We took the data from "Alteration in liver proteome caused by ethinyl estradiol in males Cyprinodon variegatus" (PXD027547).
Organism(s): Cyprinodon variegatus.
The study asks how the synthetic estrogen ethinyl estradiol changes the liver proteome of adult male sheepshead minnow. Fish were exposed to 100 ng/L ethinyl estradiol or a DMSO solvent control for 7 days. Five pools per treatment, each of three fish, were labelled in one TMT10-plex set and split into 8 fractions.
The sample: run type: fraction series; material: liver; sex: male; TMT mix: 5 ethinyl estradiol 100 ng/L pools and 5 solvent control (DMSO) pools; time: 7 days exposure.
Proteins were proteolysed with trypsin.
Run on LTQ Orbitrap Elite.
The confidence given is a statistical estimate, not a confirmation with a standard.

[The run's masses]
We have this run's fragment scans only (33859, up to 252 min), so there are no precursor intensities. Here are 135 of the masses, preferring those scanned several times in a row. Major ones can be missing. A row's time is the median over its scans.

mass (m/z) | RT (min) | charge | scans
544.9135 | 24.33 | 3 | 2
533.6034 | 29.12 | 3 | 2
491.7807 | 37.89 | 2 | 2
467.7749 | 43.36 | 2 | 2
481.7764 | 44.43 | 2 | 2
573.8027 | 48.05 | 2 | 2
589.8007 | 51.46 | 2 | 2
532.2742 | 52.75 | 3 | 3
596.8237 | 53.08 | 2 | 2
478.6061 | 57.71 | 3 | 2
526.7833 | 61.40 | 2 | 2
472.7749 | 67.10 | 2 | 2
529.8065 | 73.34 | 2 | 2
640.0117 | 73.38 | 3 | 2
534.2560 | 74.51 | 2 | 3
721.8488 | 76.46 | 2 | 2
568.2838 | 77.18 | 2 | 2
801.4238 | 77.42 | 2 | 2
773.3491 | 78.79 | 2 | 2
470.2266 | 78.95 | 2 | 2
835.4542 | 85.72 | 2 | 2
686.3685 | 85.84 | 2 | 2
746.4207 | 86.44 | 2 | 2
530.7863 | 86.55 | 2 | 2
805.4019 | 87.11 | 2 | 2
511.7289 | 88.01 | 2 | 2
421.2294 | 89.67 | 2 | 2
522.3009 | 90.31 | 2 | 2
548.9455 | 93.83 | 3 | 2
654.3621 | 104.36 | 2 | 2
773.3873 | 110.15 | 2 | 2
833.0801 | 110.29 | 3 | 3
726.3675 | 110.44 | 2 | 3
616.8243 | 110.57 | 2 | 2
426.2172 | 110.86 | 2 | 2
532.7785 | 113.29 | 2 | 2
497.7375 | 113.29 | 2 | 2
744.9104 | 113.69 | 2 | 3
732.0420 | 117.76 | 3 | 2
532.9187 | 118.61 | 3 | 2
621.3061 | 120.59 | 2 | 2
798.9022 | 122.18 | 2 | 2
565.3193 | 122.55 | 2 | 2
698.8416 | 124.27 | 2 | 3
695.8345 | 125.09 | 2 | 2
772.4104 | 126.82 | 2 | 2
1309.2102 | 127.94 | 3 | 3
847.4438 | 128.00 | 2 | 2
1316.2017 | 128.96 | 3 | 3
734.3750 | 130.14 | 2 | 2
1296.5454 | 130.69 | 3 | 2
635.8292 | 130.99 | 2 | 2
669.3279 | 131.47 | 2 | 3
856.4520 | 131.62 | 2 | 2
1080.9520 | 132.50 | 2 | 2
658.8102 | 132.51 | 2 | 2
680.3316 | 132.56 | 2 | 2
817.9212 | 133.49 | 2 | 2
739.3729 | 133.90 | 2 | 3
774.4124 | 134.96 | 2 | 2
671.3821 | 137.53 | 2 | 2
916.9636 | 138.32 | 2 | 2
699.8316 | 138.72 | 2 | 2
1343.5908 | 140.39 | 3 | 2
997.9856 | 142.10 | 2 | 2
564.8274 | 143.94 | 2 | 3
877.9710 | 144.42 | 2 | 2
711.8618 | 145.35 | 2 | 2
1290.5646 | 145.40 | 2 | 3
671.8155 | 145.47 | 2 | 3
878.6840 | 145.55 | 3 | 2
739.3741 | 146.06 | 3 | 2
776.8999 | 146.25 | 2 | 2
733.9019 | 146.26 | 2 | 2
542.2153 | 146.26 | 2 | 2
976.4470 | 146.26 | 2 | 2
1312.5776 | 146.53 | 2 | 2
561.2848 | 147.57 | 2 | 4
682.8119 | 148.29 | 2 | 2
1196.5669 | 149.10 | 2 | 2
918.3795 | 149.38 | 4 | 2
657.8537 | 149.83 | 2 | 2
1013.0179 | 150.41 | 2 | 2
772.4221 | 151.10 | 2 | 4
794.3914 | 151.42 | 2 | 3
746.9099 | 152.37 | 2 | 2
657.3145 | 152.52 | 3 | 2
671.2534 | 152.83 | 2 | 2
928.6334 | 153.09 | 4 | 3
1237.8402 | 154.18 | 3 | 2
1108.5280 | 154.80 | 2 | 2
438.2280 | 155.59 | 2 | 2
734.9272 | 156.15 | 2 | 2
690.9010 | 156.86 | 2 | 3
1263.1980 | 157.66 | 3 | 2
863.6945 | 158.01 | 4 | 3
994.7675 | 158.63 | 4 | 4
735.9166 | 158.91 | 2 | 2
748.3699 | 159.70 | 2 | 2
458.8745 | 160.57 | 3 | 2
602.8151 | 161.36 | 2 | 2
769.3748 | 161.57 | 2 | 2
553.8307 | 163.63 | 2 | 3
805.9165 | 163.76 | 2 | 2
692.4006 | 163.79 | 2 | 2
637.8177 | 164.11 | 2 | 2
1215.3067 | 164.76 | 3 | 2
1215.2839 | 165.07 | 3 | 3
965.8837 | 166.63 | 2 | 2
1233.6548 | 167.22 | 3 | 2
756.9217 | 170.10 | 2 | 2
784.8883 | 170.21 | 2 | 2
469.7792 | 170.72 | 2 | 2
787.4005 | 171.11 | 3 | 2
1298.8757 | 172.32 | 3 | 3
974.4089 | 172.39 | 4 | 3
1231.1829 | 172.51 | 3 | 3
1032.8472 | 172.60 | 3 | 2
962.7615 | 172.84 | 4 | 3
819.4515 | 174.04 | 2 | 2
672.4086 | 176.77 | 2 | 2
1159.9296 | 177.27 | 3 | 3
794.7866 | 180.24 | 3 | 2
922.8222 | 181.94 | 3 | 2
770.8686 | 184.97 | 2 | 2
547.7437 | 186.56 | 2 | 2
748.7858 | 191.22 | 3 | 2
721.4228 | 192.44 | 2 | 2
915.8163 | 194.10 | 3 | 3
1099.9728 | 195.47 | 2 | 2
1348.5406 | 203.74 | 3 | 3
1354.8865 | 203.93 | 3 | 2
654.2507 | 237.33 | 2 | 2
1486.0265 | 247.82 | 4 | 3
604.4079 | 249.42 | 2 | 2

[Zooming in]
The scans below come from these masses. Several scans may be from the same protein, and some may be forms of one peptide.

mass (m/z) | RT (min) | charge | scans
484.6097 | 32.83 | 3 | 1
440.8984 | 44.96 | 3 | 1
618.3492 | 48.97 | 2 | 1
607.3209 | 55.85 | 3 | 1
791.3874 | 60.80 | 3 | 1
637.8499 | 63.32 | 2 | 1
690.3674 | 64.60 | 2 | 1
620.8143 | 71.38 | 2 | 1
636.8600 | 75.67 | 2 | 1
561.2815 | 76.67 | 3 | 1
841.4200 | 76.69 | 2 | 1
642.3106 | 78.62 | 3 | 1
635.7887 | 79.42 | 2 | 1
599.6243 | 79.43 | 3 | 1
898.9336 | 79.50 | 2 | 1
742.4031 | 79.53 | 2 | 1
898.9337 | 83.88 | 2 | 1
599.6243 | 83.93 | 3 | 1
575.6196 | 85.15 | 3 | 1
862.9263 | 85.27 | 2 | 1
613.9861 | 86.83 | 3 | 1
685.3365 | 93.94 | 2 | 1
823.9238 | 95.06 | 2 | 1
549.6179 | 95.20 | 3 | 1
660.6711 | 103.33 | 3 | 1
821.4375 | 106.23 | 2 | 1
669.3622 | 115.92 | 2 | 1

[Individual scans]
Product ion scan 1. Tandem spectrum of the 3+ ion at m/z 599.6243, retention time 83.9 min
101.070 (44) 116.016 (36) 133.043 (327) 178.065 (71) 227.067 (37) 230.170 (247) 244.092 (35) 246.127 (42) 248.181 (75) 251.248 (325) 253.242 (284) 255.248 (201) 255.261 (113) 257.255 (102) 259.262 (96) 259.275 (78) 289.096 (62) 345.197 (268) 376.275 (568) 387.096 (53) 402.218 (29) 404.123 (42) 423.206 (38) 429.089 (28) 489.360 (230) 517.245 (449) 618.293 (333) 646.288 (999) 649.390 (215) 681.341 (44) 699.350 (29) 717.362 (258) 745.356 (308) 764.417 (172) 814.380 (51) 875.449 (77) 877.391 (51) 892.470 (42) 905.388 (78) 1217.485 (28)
Match: [TMT6plex]-DGDEVC[Carbamidomethyl]QDC[Carbamidomethyl]IK[TMT6plex] (99%)
Identified fragments: 101.070 imm(Q), 133.043 imm(C(cam)), 230.170 cleaved tag, 244.092 int QD, 289.096 int C[Carbamidomethyl]Q, 345.197 b1, 376.275 y1, 402.218 b2, 404.123 int C[Carbamidomethyl]QD, 489.360 y2, 517.245 b3, 618.293 a4, 646.288 b4, 649.390 y3, 717.362 a5, 745.356 b5, 764.417 y4, 875.449 y5-NH3, 877.391 a6, 892.470 y5, 905.388 b6

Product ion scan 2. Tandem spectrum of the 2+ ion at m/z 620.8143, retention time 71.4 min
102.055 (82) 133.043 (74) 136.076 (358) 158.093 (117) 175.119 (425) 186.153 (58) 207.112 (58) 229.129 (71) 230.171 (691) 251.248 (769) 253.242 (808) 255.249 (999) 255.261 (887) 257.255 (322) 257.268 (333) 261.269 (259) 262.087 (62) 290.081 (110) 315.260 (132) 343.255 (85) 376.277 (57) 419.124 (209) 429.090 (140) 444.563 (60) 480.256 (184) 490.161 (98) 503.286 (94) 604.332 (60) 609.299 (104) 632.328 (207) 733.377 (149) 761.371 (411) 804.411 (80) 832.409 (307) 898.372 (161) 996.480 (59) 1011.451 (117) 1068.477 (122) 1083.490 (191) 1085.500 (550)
Match: [TMT6plex]-IC[Carbamidomethyl]EEAYAR (99%)
Identified fragments: 102.055 imm(E), 133.043 imm(C(cam)), 136.076 imm(Y), 158.093 y1-NH3, 175.119 y1, 229.129 y2-NH3, 230.171 cleaved tag, 315.260 a1, 343.255 b1, 419.124 int C[Carbamidomethyl]EE, 480.256 y4, 490.161 int C[Carbamidomethyl]EEA, 503.286 b2, 604.332 a3, 609.299 y5, 632.328 b3, 733.377 a4, 761.371 b4, 804.411 a5, 832.409 b5, 898.372 y7

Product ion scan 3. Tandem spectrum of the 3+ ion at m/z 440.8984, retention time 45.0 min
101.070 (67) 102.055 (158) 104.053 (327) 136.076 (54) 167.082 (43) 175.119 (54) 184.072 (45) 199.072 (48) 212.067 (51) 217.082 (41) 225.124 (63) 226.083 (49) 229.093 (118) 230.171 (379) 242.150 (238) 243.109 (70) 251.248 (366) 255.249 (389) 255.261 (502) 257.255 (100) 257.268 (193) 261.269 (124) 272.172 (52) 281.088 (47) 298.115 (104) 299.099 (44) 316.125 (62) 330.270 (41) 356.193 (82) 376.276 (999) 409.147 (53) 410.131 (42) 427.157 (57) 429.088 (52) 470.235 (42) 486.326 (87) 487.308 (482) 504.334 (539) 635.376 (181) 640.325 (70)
Match: LQNNSEMQK[TMT6plex] (99%)
Identified fragments: 101.070 imm(Q), 102.055 imm(E), 104.053 imm(M), 199.072 int SE-H2O, 217.082 int SE, 225.124 b2-NH3, 229.093 int NN, 230.171 cleaved tag, 242.150 b2, 243.109 int QN, 298.115 int NNS-H2O, 316.125 int NNS, 356.193 b3, 376.276 y1, 470.235 b4, 486.326 y2-H2O, 487.308 y2-NH3, 504.334 y2, 635.376 y3

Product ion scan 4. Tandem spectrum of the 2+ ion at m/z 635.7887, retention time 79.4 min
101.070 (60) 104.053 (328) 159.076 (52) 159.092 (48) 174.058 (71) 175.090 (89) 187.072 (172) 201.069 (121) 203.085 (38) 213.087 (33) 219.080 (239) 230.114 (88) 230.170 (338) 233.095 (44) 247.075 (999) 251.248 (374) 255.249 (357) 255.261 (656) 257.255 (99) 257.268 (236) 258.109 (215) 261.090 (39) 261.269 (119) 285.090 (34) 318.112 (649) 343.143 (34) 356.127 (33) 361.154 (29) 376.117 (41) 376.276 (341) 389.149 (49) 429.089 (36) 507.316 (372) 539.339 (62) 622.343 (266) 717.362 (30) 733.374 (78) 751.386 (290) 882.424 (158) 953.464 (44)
Match: MDAAMEDMK[TMT6plex] (99%)
Identified fragments: 104.053 imm(M), 159.076 int DA-CO, 175.090 int AM-CO, 187.072 int DA, 203.085 int AM, 219.080 a2, 230.170 cleaved tag, 233.095 int ME-CO, 247.075 b2, 258.109 int DAA, 261.090 int ME, 318.112 b3, 361.154 a4, 376.117 int MED, 376.276 y1, 389.149 b4, 507.316 y2, 622.343 y3, 733.374 y4-H2O, 751.386 y4, 882.424 y5, 953.464 y6

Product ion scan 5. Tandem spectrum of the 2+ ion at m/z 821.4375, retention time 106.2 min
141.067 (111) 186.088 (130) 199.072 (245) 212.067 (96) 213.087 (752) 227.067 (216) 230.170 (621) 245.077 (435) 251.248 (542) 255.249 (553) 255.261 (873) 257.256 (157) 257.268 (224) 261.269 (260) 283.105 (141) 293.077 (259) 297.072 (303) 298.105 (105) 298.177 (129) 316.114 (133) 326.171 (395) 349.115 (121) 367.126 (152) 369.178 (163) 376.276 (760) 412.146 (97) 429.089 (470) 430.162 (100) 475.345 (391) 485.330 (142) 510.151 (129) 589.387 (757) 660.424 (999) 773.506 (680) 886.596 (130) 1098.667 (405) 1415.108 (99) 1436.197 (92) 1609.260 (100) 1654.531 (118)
Match: EDANNPDILANVK[TMT6plex] (99%)
Identified fragments: 186.088 int AN, 213.087 int PD, 227.067 b2-H2O, 230.170 cleaved tag, 245.077 b2, 298.105 b3-H2O, 316.114 b3, 326.171 int PDI, 376.276 y1, 412.146 b4-H2O, 430.162 b4, 475.345 y2, 589.387 y3, 660.424 y4, 773.506 y5, 886.596 y6, 1098.667 y8

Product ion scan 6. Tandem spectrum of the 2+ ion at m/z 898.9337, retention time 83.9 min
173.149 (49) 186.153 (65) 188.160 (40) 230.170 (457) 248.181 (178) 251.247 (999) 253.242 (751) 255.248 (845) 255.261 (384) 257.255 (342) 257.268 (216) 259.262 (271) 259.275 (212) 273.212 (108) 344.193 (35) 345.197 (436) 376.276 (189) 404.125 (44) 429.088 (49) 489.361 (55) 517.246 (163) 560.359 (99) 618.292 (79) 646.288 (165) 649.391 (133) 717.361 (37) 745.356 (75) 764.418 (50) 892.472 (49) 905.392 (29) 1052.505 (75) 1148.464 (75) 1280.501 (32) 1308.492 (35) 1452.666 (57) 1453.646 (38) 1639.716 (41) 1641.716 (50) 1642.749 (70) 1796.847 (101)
The same neutral mass as scan 1, at another charge and at about the same time. Shared peaks include scan 1's b4, b5, b6, y1, y2, y3, y4 and y5.
Match: [TMT6plex]-DGDEVC[Carbamidomethyl]QDC[Carbamidomethyl]IK[TMT6plex] (99%)
Identified fragments: 230.170 cleaved tag, 345.197 b1, 376.276 y1, 404.125 int C[Carbamidomethyl]QD, 489.361 y2, 517.246 b3, 618.292 a4, 646.288 b4, 649.391 y3, 717.361 a5, 745.356 b5, 764.418 y4, 892.472 y5, 905.392 b6, 1052.505 y6, 1148.464 b8, 1280.501 a9, 1308.492 b9, 1452.666 y10, 1796.847 prec

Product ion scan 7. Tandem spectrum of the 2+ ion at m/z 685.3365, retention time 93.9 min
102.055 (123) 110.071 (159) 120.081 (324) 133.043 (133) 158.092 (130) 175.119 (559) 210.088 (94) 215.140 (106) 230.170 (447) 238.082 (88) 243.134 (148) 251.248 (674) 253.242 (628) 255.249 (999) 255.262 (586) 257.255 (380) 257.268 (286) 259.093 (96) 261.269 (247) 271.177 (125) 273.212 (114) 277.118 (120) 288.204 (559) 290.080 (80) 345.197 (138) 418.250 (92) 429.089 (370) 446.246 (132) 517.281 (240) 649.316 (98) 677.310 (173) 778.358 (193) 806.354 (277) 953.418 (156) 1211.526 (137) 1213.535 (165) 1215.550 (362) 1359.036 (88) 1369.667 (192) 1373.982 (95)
Match: [TMT6plex]-DTAC[Carbamidomethyl]EFELR (99%)
Identified fragments: 102.055 imm(E), 120.081 imm(F), 133.043 imm(C(cam)), 158.092 y1-NH3, 175.119 y1, 230.170 cleaved tag, 271.177 y2-NH3, 288.204 y2, 345.197 b1, 418.250 a2, 446.246 b2, 517.281 b3, 649.316 a4, 677.310 b4, 778.358 a5, 806.354 b5, 953.418 b6, 1369.667 prec

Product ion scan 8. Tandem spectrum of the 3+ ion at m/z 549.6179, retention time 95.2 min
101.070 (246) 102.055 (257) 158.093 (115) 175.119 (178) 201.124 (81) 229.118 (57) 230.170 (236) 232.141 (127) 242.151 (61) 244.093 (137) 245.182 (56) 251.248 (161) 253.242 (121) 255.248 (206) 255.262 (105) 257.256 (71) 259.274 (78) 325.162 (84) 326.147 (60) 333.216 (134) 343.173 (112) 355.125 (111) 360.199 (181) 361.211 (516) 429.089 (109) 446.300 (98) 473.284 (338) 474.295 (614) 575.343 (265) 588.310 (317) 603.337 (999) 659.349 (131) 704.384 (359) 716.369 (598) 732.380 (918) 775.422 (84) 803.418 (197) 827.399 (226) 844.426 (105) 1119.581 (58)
Match: [TMT6plex]-MLEEAQGADLQGR (99%)
Identified fragments: 101.070 imm(Q), 102.055 imm(E), 158.093 y1-NH3, 175.119 y1, 201.124 int DL-CO, 229.118 int DL, 230.170 cleaved tag, 232.141 y2, 242.151 int LQ, 244.093 int GAD, 333.216 a1, 343.173 y3-NH3, 360.199 y3, 361.211 b1, 446.300 a2, 473.284 y4, 474.295 b2, 575.343 a3, 588.310 y5, 603.337 b3, 659.349 y6, 704.384 a4, 716.369 y7, 732.380 b4, 775.422 a5, 803.418 b5, 827.399 y8-NH3, 844.426 y8

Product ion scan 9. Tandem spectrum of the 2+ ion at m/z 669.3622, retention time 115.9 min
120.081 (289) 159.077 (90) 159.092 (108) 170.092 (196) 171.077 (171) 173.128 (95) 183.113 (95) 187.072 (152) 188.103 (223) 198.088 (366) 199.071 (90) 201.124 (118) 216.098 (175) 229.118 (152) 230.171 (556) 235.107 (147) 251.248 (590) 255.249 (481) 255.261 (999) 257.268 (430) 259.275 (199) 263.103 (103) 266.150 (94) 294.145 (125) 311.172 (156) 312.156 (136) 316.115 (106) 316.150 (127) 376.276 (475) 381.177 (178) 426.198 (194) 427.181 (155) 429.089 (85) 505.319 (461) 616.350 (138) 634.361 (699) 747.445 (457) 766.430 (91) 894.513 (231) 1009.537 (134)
Match: QSLDFLEEK[TMT6plex] (99%)
Identified fragments: 120.081 imm(F), 173.128 int SL-CO, 183.113 int SL-H2O, 188.103 a2, 198.088 b2-H2O, 199.071 b2-NH3, 201.124 int SL, 216.098 b2, 229.118 int LD, 230.171 cleaved tag, 235.107 int DF-CO, 263.103 int DF, 311.172 b3-H2O, 312.156 b3-NH3, 316.150 int SLD, 376.276 y1, 426.198 b4-H2O, 427.181 b4-NH3, 505.319 y2, 616.350 y3-H2O, 634.361 y3, 747.445 y4, 894.513 y5, 1009.537 y6

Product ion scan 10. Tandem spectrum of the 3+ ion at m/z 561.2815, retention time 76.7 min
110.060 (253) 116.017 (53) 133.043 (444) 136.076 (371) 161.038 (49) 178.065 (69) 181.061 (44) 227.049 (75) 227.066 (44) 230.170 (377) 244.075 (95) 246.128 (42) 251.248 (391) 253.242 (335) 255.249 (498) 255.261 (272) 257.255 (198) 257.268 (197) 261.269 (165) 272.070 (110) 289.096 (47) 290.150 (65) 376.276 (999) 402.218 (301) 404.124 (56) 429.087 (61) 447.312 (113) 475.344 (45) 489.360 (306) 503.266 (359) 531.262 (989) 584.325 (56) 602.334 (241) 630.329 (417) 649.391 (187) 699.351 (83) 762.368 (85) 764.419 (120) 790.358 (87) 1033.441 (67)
Compared with scan 1, this peptide measures about 115.03 Da lighter. Shared peaks include that scan's y1, y2, y3 and y4. Shifted by that mass: scan 1's b3 to 402.218 (b2 here), b4 to 531.262 (b3 here), b5 to 630.329 (b4 here), b6 to 790.358 (b5 here).
Match: [TMT6plex]-GDEVC[Carbamidomethyl]QDC[Carbamidomethyl]IK[TMT6plex] (99%)
Identified fragments: 133.043 imm(C(cam)), 230.170 cleaved tag, 289.096 int C[Carbamidomethyl]Q, 376.276 y1, 402.218 b2, 404.124 int C[Carbamidomethyl]QD, 489.360 y2, 503.266 a3, 531.262 b3, 602.334 a4, 630.329 b4, 649.391 y3, 762.368 a5, 764.419 y4, 790.358 b5, 1033.441 b7

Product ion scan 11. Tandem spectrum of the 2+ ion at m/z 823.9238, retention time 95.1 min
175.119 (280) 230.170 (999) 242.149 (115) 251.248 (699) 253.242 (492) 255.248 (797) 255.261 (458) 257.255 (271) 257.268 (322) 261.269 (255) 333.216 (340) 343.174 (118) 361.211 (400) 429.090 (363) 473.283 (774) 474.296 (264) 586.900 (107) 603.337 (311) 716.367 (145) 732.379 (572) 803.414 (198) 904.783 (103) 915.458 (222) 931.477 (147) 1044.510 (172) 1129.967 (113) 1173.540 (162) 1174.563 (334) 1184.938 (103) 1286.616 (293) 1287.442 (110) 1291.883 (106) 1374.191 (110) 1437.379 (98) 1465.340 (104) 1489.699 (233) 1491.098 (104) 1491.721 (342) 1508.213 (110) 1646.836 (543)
Same neutral mass as scan 8, at another charge and at about the same time. The peaks in common include that scan's b1, b2, b3, b4, b5, y1, y4 and y7.
Match: [TMT6plex]-MLEEAQGADLQGR (99%)
Identified fragments: 175.119 y1, 230.170 cleaved tag, 242.149 int LQ, 333.216 a1, 343.174 y3-NH3, 361.211 b1, 473.283 y4, 474.296 b2, 603.337 b3, 716.367 y7, 732.379 b4, 803.414 b5, 915.458 y9, 931.477 b6, 1044.510 y10, 1173.540 y11, 1174.563 b9, 1646.836 prec

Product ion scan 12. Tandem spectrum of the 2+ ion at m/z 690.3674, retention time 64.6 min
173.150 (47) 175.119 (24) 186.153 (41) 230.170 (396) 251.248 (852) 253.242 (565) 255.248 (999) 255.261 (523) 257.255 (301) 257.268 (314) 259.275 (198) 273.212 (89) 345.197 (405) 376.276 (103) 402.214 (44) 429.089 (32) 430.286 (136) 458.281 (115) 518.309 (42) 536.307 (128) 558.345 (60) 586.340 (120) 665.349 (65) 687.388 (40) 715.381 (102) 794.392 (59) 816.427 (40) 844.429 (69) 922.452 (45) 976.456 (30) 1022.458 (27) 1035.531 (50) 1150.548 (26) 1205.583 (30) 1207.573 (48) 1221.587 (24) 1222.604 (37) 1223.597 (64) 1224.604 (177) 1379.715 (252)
Match: [TMT6plex]-DIQEEC[Carbamidomethyl]K[TMT6plex] (99%)
Identified fragments: 230.170 cleaved tag, 345.197 b1, 376.276 y1, 430.286 a2, 458.281 b2, 536.307 y2, 558.345 a3, 586.340 b3, 665.349 y3, 687.388 a4, 715.381 b4, 794.392 y4, 816.427 a5, 844.429 b5, 922.452 y5, 1035.531 y6

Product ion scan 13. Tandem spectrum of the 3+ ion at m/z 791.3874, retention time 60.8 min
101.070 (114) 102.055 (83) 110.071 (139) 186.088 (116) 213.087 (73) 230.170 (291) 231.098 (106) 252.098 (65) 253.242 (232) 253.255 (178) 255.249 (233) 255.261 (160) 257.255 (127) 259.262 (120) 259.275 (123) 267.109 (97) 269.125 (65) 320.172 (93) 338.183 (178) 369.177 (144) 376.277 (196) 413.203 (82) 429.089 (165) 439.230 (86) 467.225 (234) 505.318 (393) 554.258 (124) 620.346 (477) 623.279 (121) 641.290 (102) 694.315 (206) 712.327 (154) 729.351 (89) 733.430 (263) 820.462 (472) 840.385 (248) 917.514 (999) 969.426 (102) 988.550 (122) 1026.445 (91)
Match: VTHESSAQEGQTEAPSLDEK[TMT6plex] (99%)
Identified fragments: 101.070 imm(Q), 102.055 imm(E), 110.071 imm(H), 186.088 int GQ, 213.087 int TE-H2O, 230.170 cleaved tag, 231.098 int TE, 267.109 int HE, 320.172 b3-H2O, 338.183 b3, 376.277 y1, 413.203 int PSLD, 439.230 a4, 467.225 b4, 505.318 y2, 554.258 b5, 620.346 y3, 623.279 b6-H2O, 641.290 b6, 694.315 b7-H2O, 712.327 b7, 733.430 y4, 820.462 y5, 840.385 b8, 917.514 y6, 969.426 b9, 988.550 y7, 1026.445 b10

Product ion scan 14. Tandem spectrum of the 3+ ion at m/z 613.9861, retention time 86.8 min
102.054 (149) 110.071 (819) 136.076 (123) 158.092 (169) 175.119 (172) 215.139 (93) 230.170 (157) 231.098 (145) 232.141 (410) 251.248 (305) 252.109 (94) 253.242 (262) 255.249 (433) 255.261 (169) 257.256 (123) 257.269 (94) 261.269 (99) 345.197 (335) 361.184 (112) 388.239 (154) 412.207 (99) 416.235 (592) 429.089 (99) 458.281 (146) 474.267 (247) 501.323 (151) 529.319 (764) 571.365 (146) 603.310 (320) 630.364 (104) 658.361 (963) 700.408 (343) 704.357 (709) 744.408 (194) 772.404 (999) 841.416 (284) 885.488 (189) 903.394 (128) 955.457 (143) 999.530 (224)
Match: [TMT6plex]-DALENLNHTEIEGR (99%)
Identified fragments: 102.054 imm(E), 110.071 imm(H), 158.092 y1-NH3, 175.119 y1, 230.170 cleaved tag, 231.098 int TE, 232.141 y2, 252.109 int NH, 345.197 b1, 361.184 y3, 388.239 a2, 412.207 y7-H2O^2+, 416.235 b2, 474.267 y4, 501.323 a3, 529.319 b3, 603.310 y5, 630.364 a4, 658.361 b4, 704.357 y6, 744.408 a5, 772.404 b5, 841.416 y7, 885.488 b6, 955.457 y8, 999.530 b7

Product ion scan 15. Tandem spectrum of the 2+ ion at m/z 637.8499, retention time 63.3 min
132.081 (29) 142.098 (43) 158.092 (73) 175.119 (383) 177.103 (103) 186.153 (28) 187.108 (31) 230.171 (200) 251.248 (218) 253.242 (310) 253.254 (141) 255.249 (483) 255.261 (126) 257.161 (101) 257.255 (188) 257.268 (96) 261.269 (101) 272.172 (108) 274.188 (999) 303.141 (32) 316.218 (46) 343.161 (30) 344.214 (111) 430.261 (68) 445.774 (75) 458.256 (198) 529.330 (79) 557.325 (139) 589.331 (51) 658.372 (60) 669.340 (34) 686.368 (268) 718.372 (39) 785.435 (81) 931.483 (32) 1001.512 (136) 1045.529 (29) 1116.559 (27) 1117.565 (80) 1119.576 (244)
Match: [TMT6plex]-NNVEVTDVR (99%)
Identified fragments: 158.092 y1-NH3, 175.119 y1, 230.171 cleaved tag, 257.161 y2-NH3, 274.188 y2, 316.218 a1, 343.161 int NVE, 344.214 b1, 430.261 a2, 458.256 b2, 529.330 a3, 557.325 b3, 589.331 y5, 658.372 a4, 669.340 b4-NH3, 686.368 b4, 718.372 y6, 785.435 b5, 931.483 y8, 1001.512 b7

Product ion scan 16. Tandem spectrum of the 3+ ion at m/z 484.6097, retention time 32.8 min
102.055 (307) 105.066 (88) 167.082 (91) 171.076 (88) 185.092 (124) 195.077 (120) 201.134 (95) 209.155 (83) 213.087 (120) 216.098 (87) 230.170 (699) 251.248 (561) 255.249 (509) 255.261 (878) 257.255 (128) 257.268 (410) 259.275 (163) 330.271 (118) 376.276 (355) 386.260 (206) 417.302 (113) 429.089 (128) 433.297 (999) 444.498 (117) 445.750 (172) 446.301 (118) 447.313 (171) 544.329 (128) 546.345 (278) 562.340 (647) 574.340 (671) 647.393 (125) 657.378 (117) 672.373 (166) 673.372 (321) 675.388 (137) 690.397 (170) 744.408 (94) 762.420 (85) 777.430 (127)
Match: SK[TMT6plex]ETSQEGK[TMT6plex] (99%)
Identified fragments: 102.055 imm(E), 216.098 int SQ, 230.170 cleaved tag, 376.276 y1, 417.302 a2, 433.297 y2, 544.329 y3-H2O, 546.345 a3, 562.340 y3, 574.340 b3, 647.393 a4, 657.378 b4-H2O, 673.372 y4-NH3, 675.388 b4, 690.397 y4, 744.408 b5-H2O, 762.420 b5, 777.430 y5

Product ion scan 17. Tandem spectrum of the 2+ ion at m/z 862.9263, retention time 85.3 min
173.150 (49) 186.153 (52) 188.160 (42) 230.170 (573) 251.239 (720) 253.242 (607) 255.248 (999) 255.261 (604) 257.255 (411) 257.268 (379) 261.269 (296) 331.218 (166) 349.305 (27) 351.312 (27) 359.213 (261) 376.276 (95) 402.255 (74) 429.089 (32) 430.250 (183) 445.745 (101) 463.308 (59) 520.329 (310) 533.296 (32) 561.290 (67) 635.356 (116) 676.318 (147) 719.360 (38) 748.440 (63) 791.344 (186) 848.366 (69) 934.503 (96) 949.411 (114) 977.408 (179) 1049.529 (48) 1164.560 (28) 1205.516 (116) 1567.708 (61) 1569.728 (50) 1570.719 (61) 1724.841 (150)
Match: [TMT6plex]-EAMDDGEIN[Deamidated]GSK[TMT6plex] (99%)
Identified fragments: 230.170 cleaved tag, 331.218 a1, 359.213 b1, 376.276 y1, 402.255 a2, 430.250 b2, 463.308 y2, 520.329 y3, 533.296 a3, 561.290 b3, 635.356 y4, 676.318 b4, 748.440 y5, 791.344 b5, 848.366 b6, 934.503 y7, 949.411 a7, 977.408 b7, 1049.529 y8, 1164.560 y9, 1205.516 b9, 1724.841 prec

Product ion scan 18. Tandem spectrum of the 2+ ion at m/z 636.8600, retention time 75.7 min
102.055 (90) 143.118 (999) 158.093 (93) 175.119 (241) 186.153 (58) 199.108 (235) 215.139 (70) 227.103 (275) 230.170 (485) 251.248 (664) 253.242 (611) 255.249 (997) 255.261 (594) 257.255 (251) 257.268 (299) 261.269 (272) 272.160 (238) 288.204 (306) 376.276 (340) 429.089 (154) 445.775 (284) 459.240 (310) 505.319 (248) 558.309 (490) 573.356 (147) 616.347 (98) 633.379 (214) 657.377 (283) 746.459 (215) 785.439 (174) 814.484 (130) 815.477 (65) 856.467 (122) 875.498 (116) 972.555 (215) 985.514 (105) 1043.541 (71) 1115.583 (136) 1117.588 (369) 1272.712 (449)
Match: [TMT6plex]-GGDVVQAEIR (99%)
Identified fragments: 102.055 imm(E), 158.093 y1-NH3, 175.119 y1, 230.170 cleaved tag, 288.204 y2, 459.240 b3, 558.309 b4, 616.347 y5, 657.377 b5, 785.439 b6, 814.484 y7, 856.467 b7, 985.514 b8, 1272.712 prec

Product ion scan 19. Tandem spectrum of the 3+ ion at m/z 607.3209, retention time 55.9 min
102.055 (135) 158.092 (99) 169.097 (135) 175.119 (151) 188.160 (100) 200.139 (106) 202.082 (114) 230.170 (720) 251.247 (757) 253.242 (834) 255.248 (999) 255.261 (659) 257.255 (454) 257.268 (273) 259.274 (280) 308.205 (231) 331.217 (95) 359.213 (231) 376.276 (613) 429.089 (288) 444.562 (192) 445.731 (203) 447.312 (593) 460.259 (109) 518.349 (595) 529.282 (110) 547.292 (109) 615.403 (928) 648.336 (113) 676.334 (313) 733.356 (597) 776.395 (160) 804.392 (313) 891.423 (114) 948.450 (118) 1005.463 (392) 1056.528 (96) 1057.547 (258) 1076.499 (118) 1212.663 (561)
Match: [TMT6plex]-ETSEGASGGAEPAAK[TMT6plex] (99%)
Identified fragments: 102.055 imm(E), 169.097 int PA, 202.082 int SGG, 230.170 cleaved tag, 308.205 y4^2+, 331.217 a1, 359.213 b1, 376.276 y1, 447.312 y2, 460.259 b2, 518.349 y3, 529.282 b3-H2O, 547.292 b3, 615.403 y4, 648.336 a4, 676.334 b4, 733.356 b5, 776.395 a6, 804.392 b6, 891.423 b7, 948.450 b8, 1005.463 b9, 1076.499 b10

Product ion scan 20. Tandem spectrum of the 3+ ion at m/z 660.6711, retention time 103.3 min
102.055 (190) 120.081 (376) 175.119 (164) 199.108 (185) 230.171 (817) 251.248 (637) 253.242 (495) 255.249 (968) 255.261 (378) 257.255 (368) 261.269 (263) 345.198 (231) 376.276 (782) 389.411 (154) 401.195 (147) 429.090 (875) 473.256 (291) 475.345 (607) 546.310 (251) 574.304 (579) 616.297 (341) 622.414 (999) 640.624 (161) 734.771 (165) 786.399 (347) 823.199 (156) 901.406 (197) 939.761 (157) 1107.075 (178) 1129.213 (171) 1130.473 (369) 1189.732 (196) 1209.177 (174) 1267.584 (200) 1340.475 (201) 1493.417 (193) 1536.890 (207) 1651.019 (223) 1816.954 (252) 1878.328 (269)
Match: [TMT6plex]-DQTPDDNDEVFVK[TMT6plex] (99%)
Identified fragments: 102.055 imm(E), 120.081 imm(F), 230.171 cleaved tag, 345.198 b1, 376.276 y1, 473.256 b2, 475.345 y2, 546.310 a3, 574.304 b3, 622.414 y3, 901.406 b6, 1130.473 b8

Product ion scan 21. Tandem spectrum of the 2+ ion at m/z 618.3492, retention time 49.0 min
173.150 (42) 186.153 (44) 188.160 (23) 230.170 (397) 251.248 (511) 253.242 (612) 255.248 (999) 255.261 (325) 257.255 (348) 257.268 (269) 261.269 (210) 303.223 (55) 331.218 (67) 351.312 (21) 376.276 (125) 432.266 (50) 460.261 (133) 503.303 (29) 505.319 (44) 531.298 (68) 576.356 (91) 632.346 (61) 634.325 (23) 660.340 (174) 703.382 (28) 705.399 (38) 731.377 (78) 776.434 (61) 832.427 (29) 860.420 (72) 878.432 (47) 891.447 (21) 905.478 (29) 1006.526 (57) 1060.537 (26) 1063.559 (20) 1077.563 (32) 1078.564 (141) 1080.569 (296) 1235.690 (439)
Match: [TMT6plex]-TEAEAEK[TMT6plex] (95%)
Identified fragments: 230.170 cleaved tag, 303.223 a1, 331.218 b1, 376.276 y1, 432.266 a2, 460.261 b2, 503.303 a3, 505.319 y2, 531.298 b3, 576.356 y3, 632.346 a4, 660.340 b4, 703.382 a5, 705.399 y4, 731.377 b5, 776.434 y5, 832.427 a6, 860.420 b6, 905.478 y6, 1235.690 prec

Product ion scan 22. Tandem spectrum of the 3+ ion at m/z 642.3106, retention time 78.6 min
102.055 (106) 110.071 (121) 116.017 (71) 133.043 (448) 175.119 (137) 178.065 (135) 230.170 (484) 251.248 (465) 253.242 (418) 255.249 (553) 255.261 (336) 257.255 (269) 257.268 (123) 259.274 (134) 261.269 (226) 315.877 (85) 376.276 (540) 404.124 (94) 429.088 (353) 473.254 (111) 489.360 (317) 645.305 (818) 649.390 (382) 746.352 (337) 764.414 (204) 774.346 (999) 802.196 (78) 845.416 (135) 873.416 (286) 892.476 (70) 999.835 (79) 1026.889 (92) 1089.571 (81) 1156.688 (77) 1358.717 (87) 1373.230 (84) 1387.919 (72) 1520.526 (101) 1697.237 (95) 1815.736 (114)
Compared with scan 6, this peptide measures about 128.06 Da heavier. Recurring here: that scan's y1, y2, y3, y4 and y5. Shifted by that mass: scan 6's b1 to 473.254 (b2 here), b3 to 645.305 (b4 here), b4 to 774.346 (b5 here), b5 to 873.416 (b6 here).
Match: [TMT6plex]-QDGDEVC[Carbamidomethyl]QDC[Carbamidomethyl]IK[TMT6plex] (99%)
Identified fragments: 102.055 imm(E), 133.043 imm(C(cam)), 230.170 cleaved tag, 376.276 y1, 404.124 int C[Carbamidomethyl]QD, 473.254 b2, 489.360 y2, 645.305 b4, 649.390 y3, 746.352 a5, 764.414 y4, 774.346 b5, 845.416 a6, 873.416 b6, 892.476 y5

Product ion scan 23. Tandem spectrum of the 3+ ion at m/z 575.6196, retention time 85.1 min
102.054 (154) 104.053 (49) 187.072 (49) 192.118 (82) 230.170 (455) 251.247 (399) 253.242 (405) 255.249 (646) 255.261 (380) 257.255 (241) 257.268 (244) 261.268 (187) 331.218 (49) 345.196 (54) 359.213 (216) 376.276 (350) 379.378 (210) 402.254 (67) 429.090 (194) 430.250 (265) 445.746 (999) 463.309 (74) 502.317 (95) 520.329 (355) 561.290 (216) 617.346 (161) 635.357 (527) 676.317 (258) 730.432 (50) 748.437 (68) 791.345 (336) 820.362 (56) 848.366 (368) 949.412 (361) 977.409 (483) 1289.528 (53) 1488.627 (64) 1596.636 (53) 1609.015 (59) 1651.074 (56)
Same neutral mass as scan 17, at another charge and at about the same time. Shared peaks include that scan's b5, b6, b7, y1, y2, y3, y4 and y5.
Match: [TMT6plex]-EAMDDGEIN[Deamidated]GSK[TMT6plex] (90%)
Identified fragments: 102.054 imm(E), 104.053 imm(M), 187.072 int GE, 230.170 cleaved tag, 331.218 a1, 359.213 b1, 376.276 y1, 402.254 a2, 430.250 b2, 463.309 y2, 502.317 y3-H2O, 520.329 y3, 561.290 b3, 617.346 y4-H2O, 635.357 y4, 676.317 b4, 730.432 y5-H2O, 748.437 y5, 791.345 b5, 848.366 b6, 949.412 a7, 977.409 b7

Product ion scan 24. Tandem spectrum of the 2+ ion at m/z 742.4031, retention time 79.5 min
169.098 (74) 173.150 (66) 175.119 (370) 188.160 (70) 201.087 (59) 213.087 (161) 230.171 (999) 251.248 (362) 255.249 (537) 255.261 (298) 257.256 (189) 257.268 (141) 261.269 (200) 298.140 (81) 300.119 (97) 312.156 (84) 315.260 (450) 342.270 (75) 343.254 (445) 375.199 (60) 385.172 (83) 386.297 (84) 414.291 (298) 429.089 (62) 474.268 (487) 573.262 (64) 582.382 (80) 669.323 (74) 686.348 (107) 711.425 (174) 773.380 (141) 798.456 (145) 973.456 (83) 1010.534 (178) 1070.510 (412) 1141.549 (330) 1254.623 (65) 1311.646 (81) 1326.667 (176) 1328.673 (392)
Match: [TMT6plex]-IAPAESPDVAER (99%)
Identified fragments: 169.098 int AP, 175.119 y1, 201.087 int AE, 213.087 int PD, 230.171 cleaved tag, 298.140 int PAE, 300.119 int SPD, 312.156 int PDV, 315.260 a1, 343.254 b1, 375.199 y3, 385.172 int PAES, 386.297 a2, 414.291 b2, 474.268 y4, 582.382 b4, 669.323 y6-NH3, 686.348 y6, 711.425 b5, 773.380 y7, 798.456 b6, 973.456 y9, 1010.534 b8, 1070.510 y10, 1141.549 y11

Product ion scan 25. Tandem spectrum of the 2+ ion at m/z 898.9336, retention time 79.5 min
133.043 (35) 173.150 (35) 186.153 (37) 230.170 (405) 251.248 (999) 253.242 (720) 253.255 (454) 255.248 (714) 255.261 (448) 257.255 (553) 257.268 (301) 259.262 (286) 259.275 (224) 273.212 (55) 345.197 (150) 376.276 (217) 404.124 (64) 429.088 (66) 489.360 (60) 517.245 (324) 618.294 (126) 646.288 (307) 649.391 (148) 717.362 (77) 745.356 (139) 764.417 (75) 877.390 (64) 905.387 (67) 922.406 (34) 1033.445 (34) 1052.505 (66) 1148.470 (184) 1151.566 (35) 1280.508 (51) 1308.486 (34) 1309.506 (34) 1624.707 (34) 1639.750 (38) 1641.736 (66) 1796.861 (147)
Same precursor as scan 6, but 4 min earlier. Shared peaks include that scan's b5, b6, b8, y1, y2, y3, y4 and y6.
Match: [TMT6plex]-DGDEVC[Carbamidomethyl]QDC[Carbamidomethyl]IK[TMT6plex] (99%)
Identified fragments: 133.043 imm(C(cam)), 230.170 cleaved tag, 345.197 b1, 376.276 y1, 404.124 int C[Carbamidomethyl]QD, 489.360 y2, 517.245 b3, 618.294 a4, 646.288 b4, 649.391 y3, 717.362 a5, 745.356 b5, 764.417 y4, 877.390 a6, 905.387 b6, 1033.445 b7, 1052.505 y6, 1148.470 b8, 1151.566 y7, 1796.861 prec

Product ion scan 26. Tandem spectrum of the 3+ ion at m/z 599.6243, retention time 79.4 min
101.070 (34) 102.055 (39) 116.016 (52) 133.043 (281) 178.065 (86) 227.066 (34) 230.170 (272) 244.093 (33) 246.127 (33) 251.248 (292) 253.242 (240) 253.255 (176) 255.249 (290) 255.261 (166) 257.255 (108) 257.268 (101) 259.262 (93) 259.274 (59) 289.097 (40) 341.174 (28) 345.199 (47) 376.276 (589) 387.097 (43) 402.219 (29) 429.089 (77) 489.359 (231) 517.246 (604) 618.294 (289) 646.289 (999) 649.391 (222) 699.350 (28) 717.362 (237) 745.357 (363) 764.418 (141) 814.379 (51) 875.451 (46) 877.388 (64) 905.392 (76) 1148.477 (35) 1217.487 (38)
Same precursor as scan 1, but 5 min earlier. Recurring here: that scan's b3, b4, b5, b6, y1, y2, y3 and y4.
Match: [TMT6plex]-DGDEVC[Carbamidomethyl]QDC[Carbamidomethyl]IK[TMT6plex] (99%)
Identified fragments: 101.070 imm(Q), 102.055 imm(E), 133.043 imm(C(cam)), 230.170 cleaved tag, 244.093 int QD, 289.097 int C[Carbamidomethyl]Q, 345.199 b1, 376.276 y1, 402.219 b2, 489.359 y2, 517.246 b3, 618.294 a4, 646.289 b4, 649.391 y3, 717.362 a5, 745.357 b5, 764.418 y4, 875.451 y5-NH3, 877.388 a6, 905.392 b6, 1148.477 b8

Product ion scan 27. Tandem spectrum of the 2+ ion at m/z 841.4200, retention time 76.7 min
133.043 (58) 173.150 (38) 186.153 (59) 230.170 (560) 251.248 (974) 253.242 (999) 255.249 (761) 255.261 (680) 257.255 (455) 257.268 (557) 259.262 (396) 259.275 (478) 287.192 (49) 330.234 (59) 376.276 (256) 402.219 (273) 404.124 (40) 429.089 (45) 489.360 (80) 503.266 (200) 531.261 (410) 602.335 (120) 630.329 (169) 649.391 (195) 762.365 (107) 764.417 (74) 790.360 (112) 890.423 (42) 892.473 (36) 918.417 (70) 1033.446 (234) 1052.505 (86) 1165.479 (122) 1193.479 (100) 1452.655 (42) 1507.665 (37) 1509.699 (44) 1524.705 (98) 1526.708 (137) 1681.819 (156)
Same neutral mass as scan 10, in a different charge state and at about the same time. Recurring here: scan 10's b3, b4, b5, b7, y1, y2, y3 and y4.
Match: [TMT6plex]-GDEVC[Carbamidomethyl]QDC[Carbamidomethyl]IK[TMT6plex] (99%)
Identified fragments: 133.043 imm(C(cam)), 230.170 cleaved tag, 287.192 b1, 376.276 y1, 402.219 b2, 404.124 int C[Carbamidomethyl]QD, 489.360 y2, 503.266 a3, 531.261 b3, 602.335 a4, 630.329 b4, 649.391 y3, 762.365 a5, 764.417 y4, 790.360 b5, 890.423 a6, 892.473 y5, 918.417 b6, 1033.446 b7, 1052.505 y6, 1165.479 a8, 1193.479 b8, 1681.819 prec

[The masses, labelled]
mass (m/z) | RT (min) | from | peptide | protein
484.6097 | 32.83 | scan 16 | SK[TMT6plex]ETSQEGK[TMT6plex] | Nucleolin (A0A3Q2CX89)
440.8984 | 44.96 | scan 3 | LQNNSEMQK[TMT6plex] | glutathione transferase (A0A3Q2FE54)
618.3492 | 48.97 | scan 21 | [TMT6plex]-TEAEAEK[TMT6plex] | Nucleolin (A0A3Q2CX89)
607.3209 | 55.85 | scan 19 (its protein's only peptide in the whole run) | [TMT6plex]-ETSEGASGGAEPAAK[TMT6plex] | Peptide-methionine (R)-S-oxide reductase (A0A3Q2EEG2) (rests on one peptide)
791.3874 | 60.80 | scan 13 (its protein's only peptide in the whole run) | VTHESSAQEGQTEAPSLDEK[TMT6plex] | Ubiquitin carboxyl-terminal hydrolase (A0A3Q2GR27) (rests on one peptide)
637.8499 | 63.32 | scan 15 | [TMT6plex]-NNVEVTDVR | Nucleolin (A0A3Q2CX89)
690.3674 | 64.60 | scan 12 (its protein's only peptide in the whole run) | [TMT6plex]-DIQEEC[Carbamidomethyl]K[TMT6plex] | Oxaloacetate tautomerase FAHD1, mitochondrial (A0A3Q2DQ84) (rests on one peptide)
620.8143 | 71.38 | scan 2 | [TMT6plex]-IC[Carbamidomethyl]EEAYAR | 2-oxoglutarate dehydrogenase complex component E1 (A0A3Q2CMN0)
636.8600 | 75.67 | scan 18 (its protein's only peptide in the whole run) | [TMT6plex]-GGDVVQAEIR | Gasdermin Eb (A0A3Q2E2K0) (rests on one peptide)
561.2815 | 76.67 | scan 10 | [TMT6plex]-GDEVC[Carbamidomethyl]QDC[Carbamidomethyl]IK[TMT6plex] | Prosaposin (A0A3Q2CDA2)
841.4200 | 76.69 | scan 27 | [TMT6plex]-GDEVC[Carbamidomethyl]QDC[Carbamidomethyl]IK[TMT6plex] | Prosaposin (A0A3Q2CDA2)
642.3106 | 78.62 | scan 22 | [TMT6plex]-QDGDEVC[Carbamidomethyl]QDC[Carbamidomethyl]IK[TMT6plex] | Prosaposin (A0A3Q2CDA2)
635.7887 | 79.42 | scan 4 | MDAAMEDMK[TMT6plex] | glutathione transferase (A0A3Q2FE54)
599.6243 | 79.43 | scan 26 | [TMT6plex]-DGDEVC[Carbamidomethyl]QDC[Carbamidomethyl]IK[TMT6plex] | Prosaposin (A0A3Q2CDA2)
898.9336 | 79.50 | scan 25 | [TMT6plex]-DGDEVC[Carbamidomethyl]QDC[Carbamidomethyl]IK[TMT6plex] | Prosaposin (A0A3Q2CDA2)
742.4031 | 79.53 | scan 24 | [TMT6plex]-IAPAESPDVAER | Insulin-like growth factor 2 mRNA binding protein 2a (A0A3Q2DR12)
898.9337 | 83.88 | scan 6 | [TMT6plex]-DGDEVC[Carbamidomethyl]QDC[Carbamidomethyl]IK[TMT6plex] | Prosaposin (A0A3Q2CDA2)
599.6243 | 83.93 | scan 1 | [TMT6plex]-DGDEVC[Carbamidomethyl]QDC[Carbamidomethyl]IK[TMT6plex] | Prosaposin (A0A3Q2CDA2)
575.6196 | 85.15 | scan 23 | [TMT6plex]-EAMDDGEIN[Deamidated]GSK[TMT6plex] | Nucleolin (A0A3Q2CX89)
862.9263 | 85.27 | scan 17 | [TMT6plex]-EAMDDGEIN[Deamidated]GSK[TMT6plex] | Nucleolin (A0A3Q2CX89)
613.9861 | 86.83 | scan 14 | [TMT6plex]-DALENLNHTEIEGR | Nucleolin (A0A3Q2CX89)
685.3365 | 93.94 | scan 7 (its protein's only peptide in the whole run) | [TMT6plex]-DTAC[Carbamidomethyl]EFELR | Bcl-2-like protein 1 (A0A3Q2FR43) (rests on one peptide)
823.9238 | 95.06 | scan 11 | [TMT6plex]-MLEEAQGADLQGR | Nucleolin (A0A3Q2CX89)
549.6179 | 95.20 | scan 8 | [TMT6plex]-MLEEAQGADLQGR | Nucleolin (A0A3Q2CX89)
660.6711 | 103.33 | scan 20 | [TMT6plex]-DQTPDDNDEVFVK[TMT6plex] | Insulin-like growth factor 2 mRNA binding protein 2a (A0A3Q2DR12)
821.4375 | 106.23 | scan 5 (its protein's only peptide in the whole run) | EDANNPDILANVK[TMT6plex] | RRM domain-containing protein (A0A3Q2DX40) (rests on one peptide)
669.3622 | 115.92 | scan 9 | QSLDFLEEK[TMT6plex] | glutathione transferase (A0A3Q2FE54)

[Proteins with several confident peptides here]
- Scans 1, 6, 10, 22, 25, 26 and 27: 3 peptides of Prosaposin (A0A3Q2CDA2). These scans cover residues 195-206 of its 537 residues.
- Scans 3, 4 and 9: 3 peptides of glutathione transferase (A0A3Q2FE54). These scans cover residues 132-149 and 223-231 of its 241 residues.
- Scans 8, 11, 14, 15, 16, 17, 21 and 23: 6 peptides of Nucleolin (A0A3Q2CX89). These scans cover residues 298-306, 347-355, 407-426, 502-515 and 595-606 of its 685 residues.
- Scans 20 and 24: 2 peptides of Insulin-like growth factor 2 mRNA binding protein 2a (A0A3Q2DR12). These scans cover residues 473-484 and 558-570 of its 611 residues.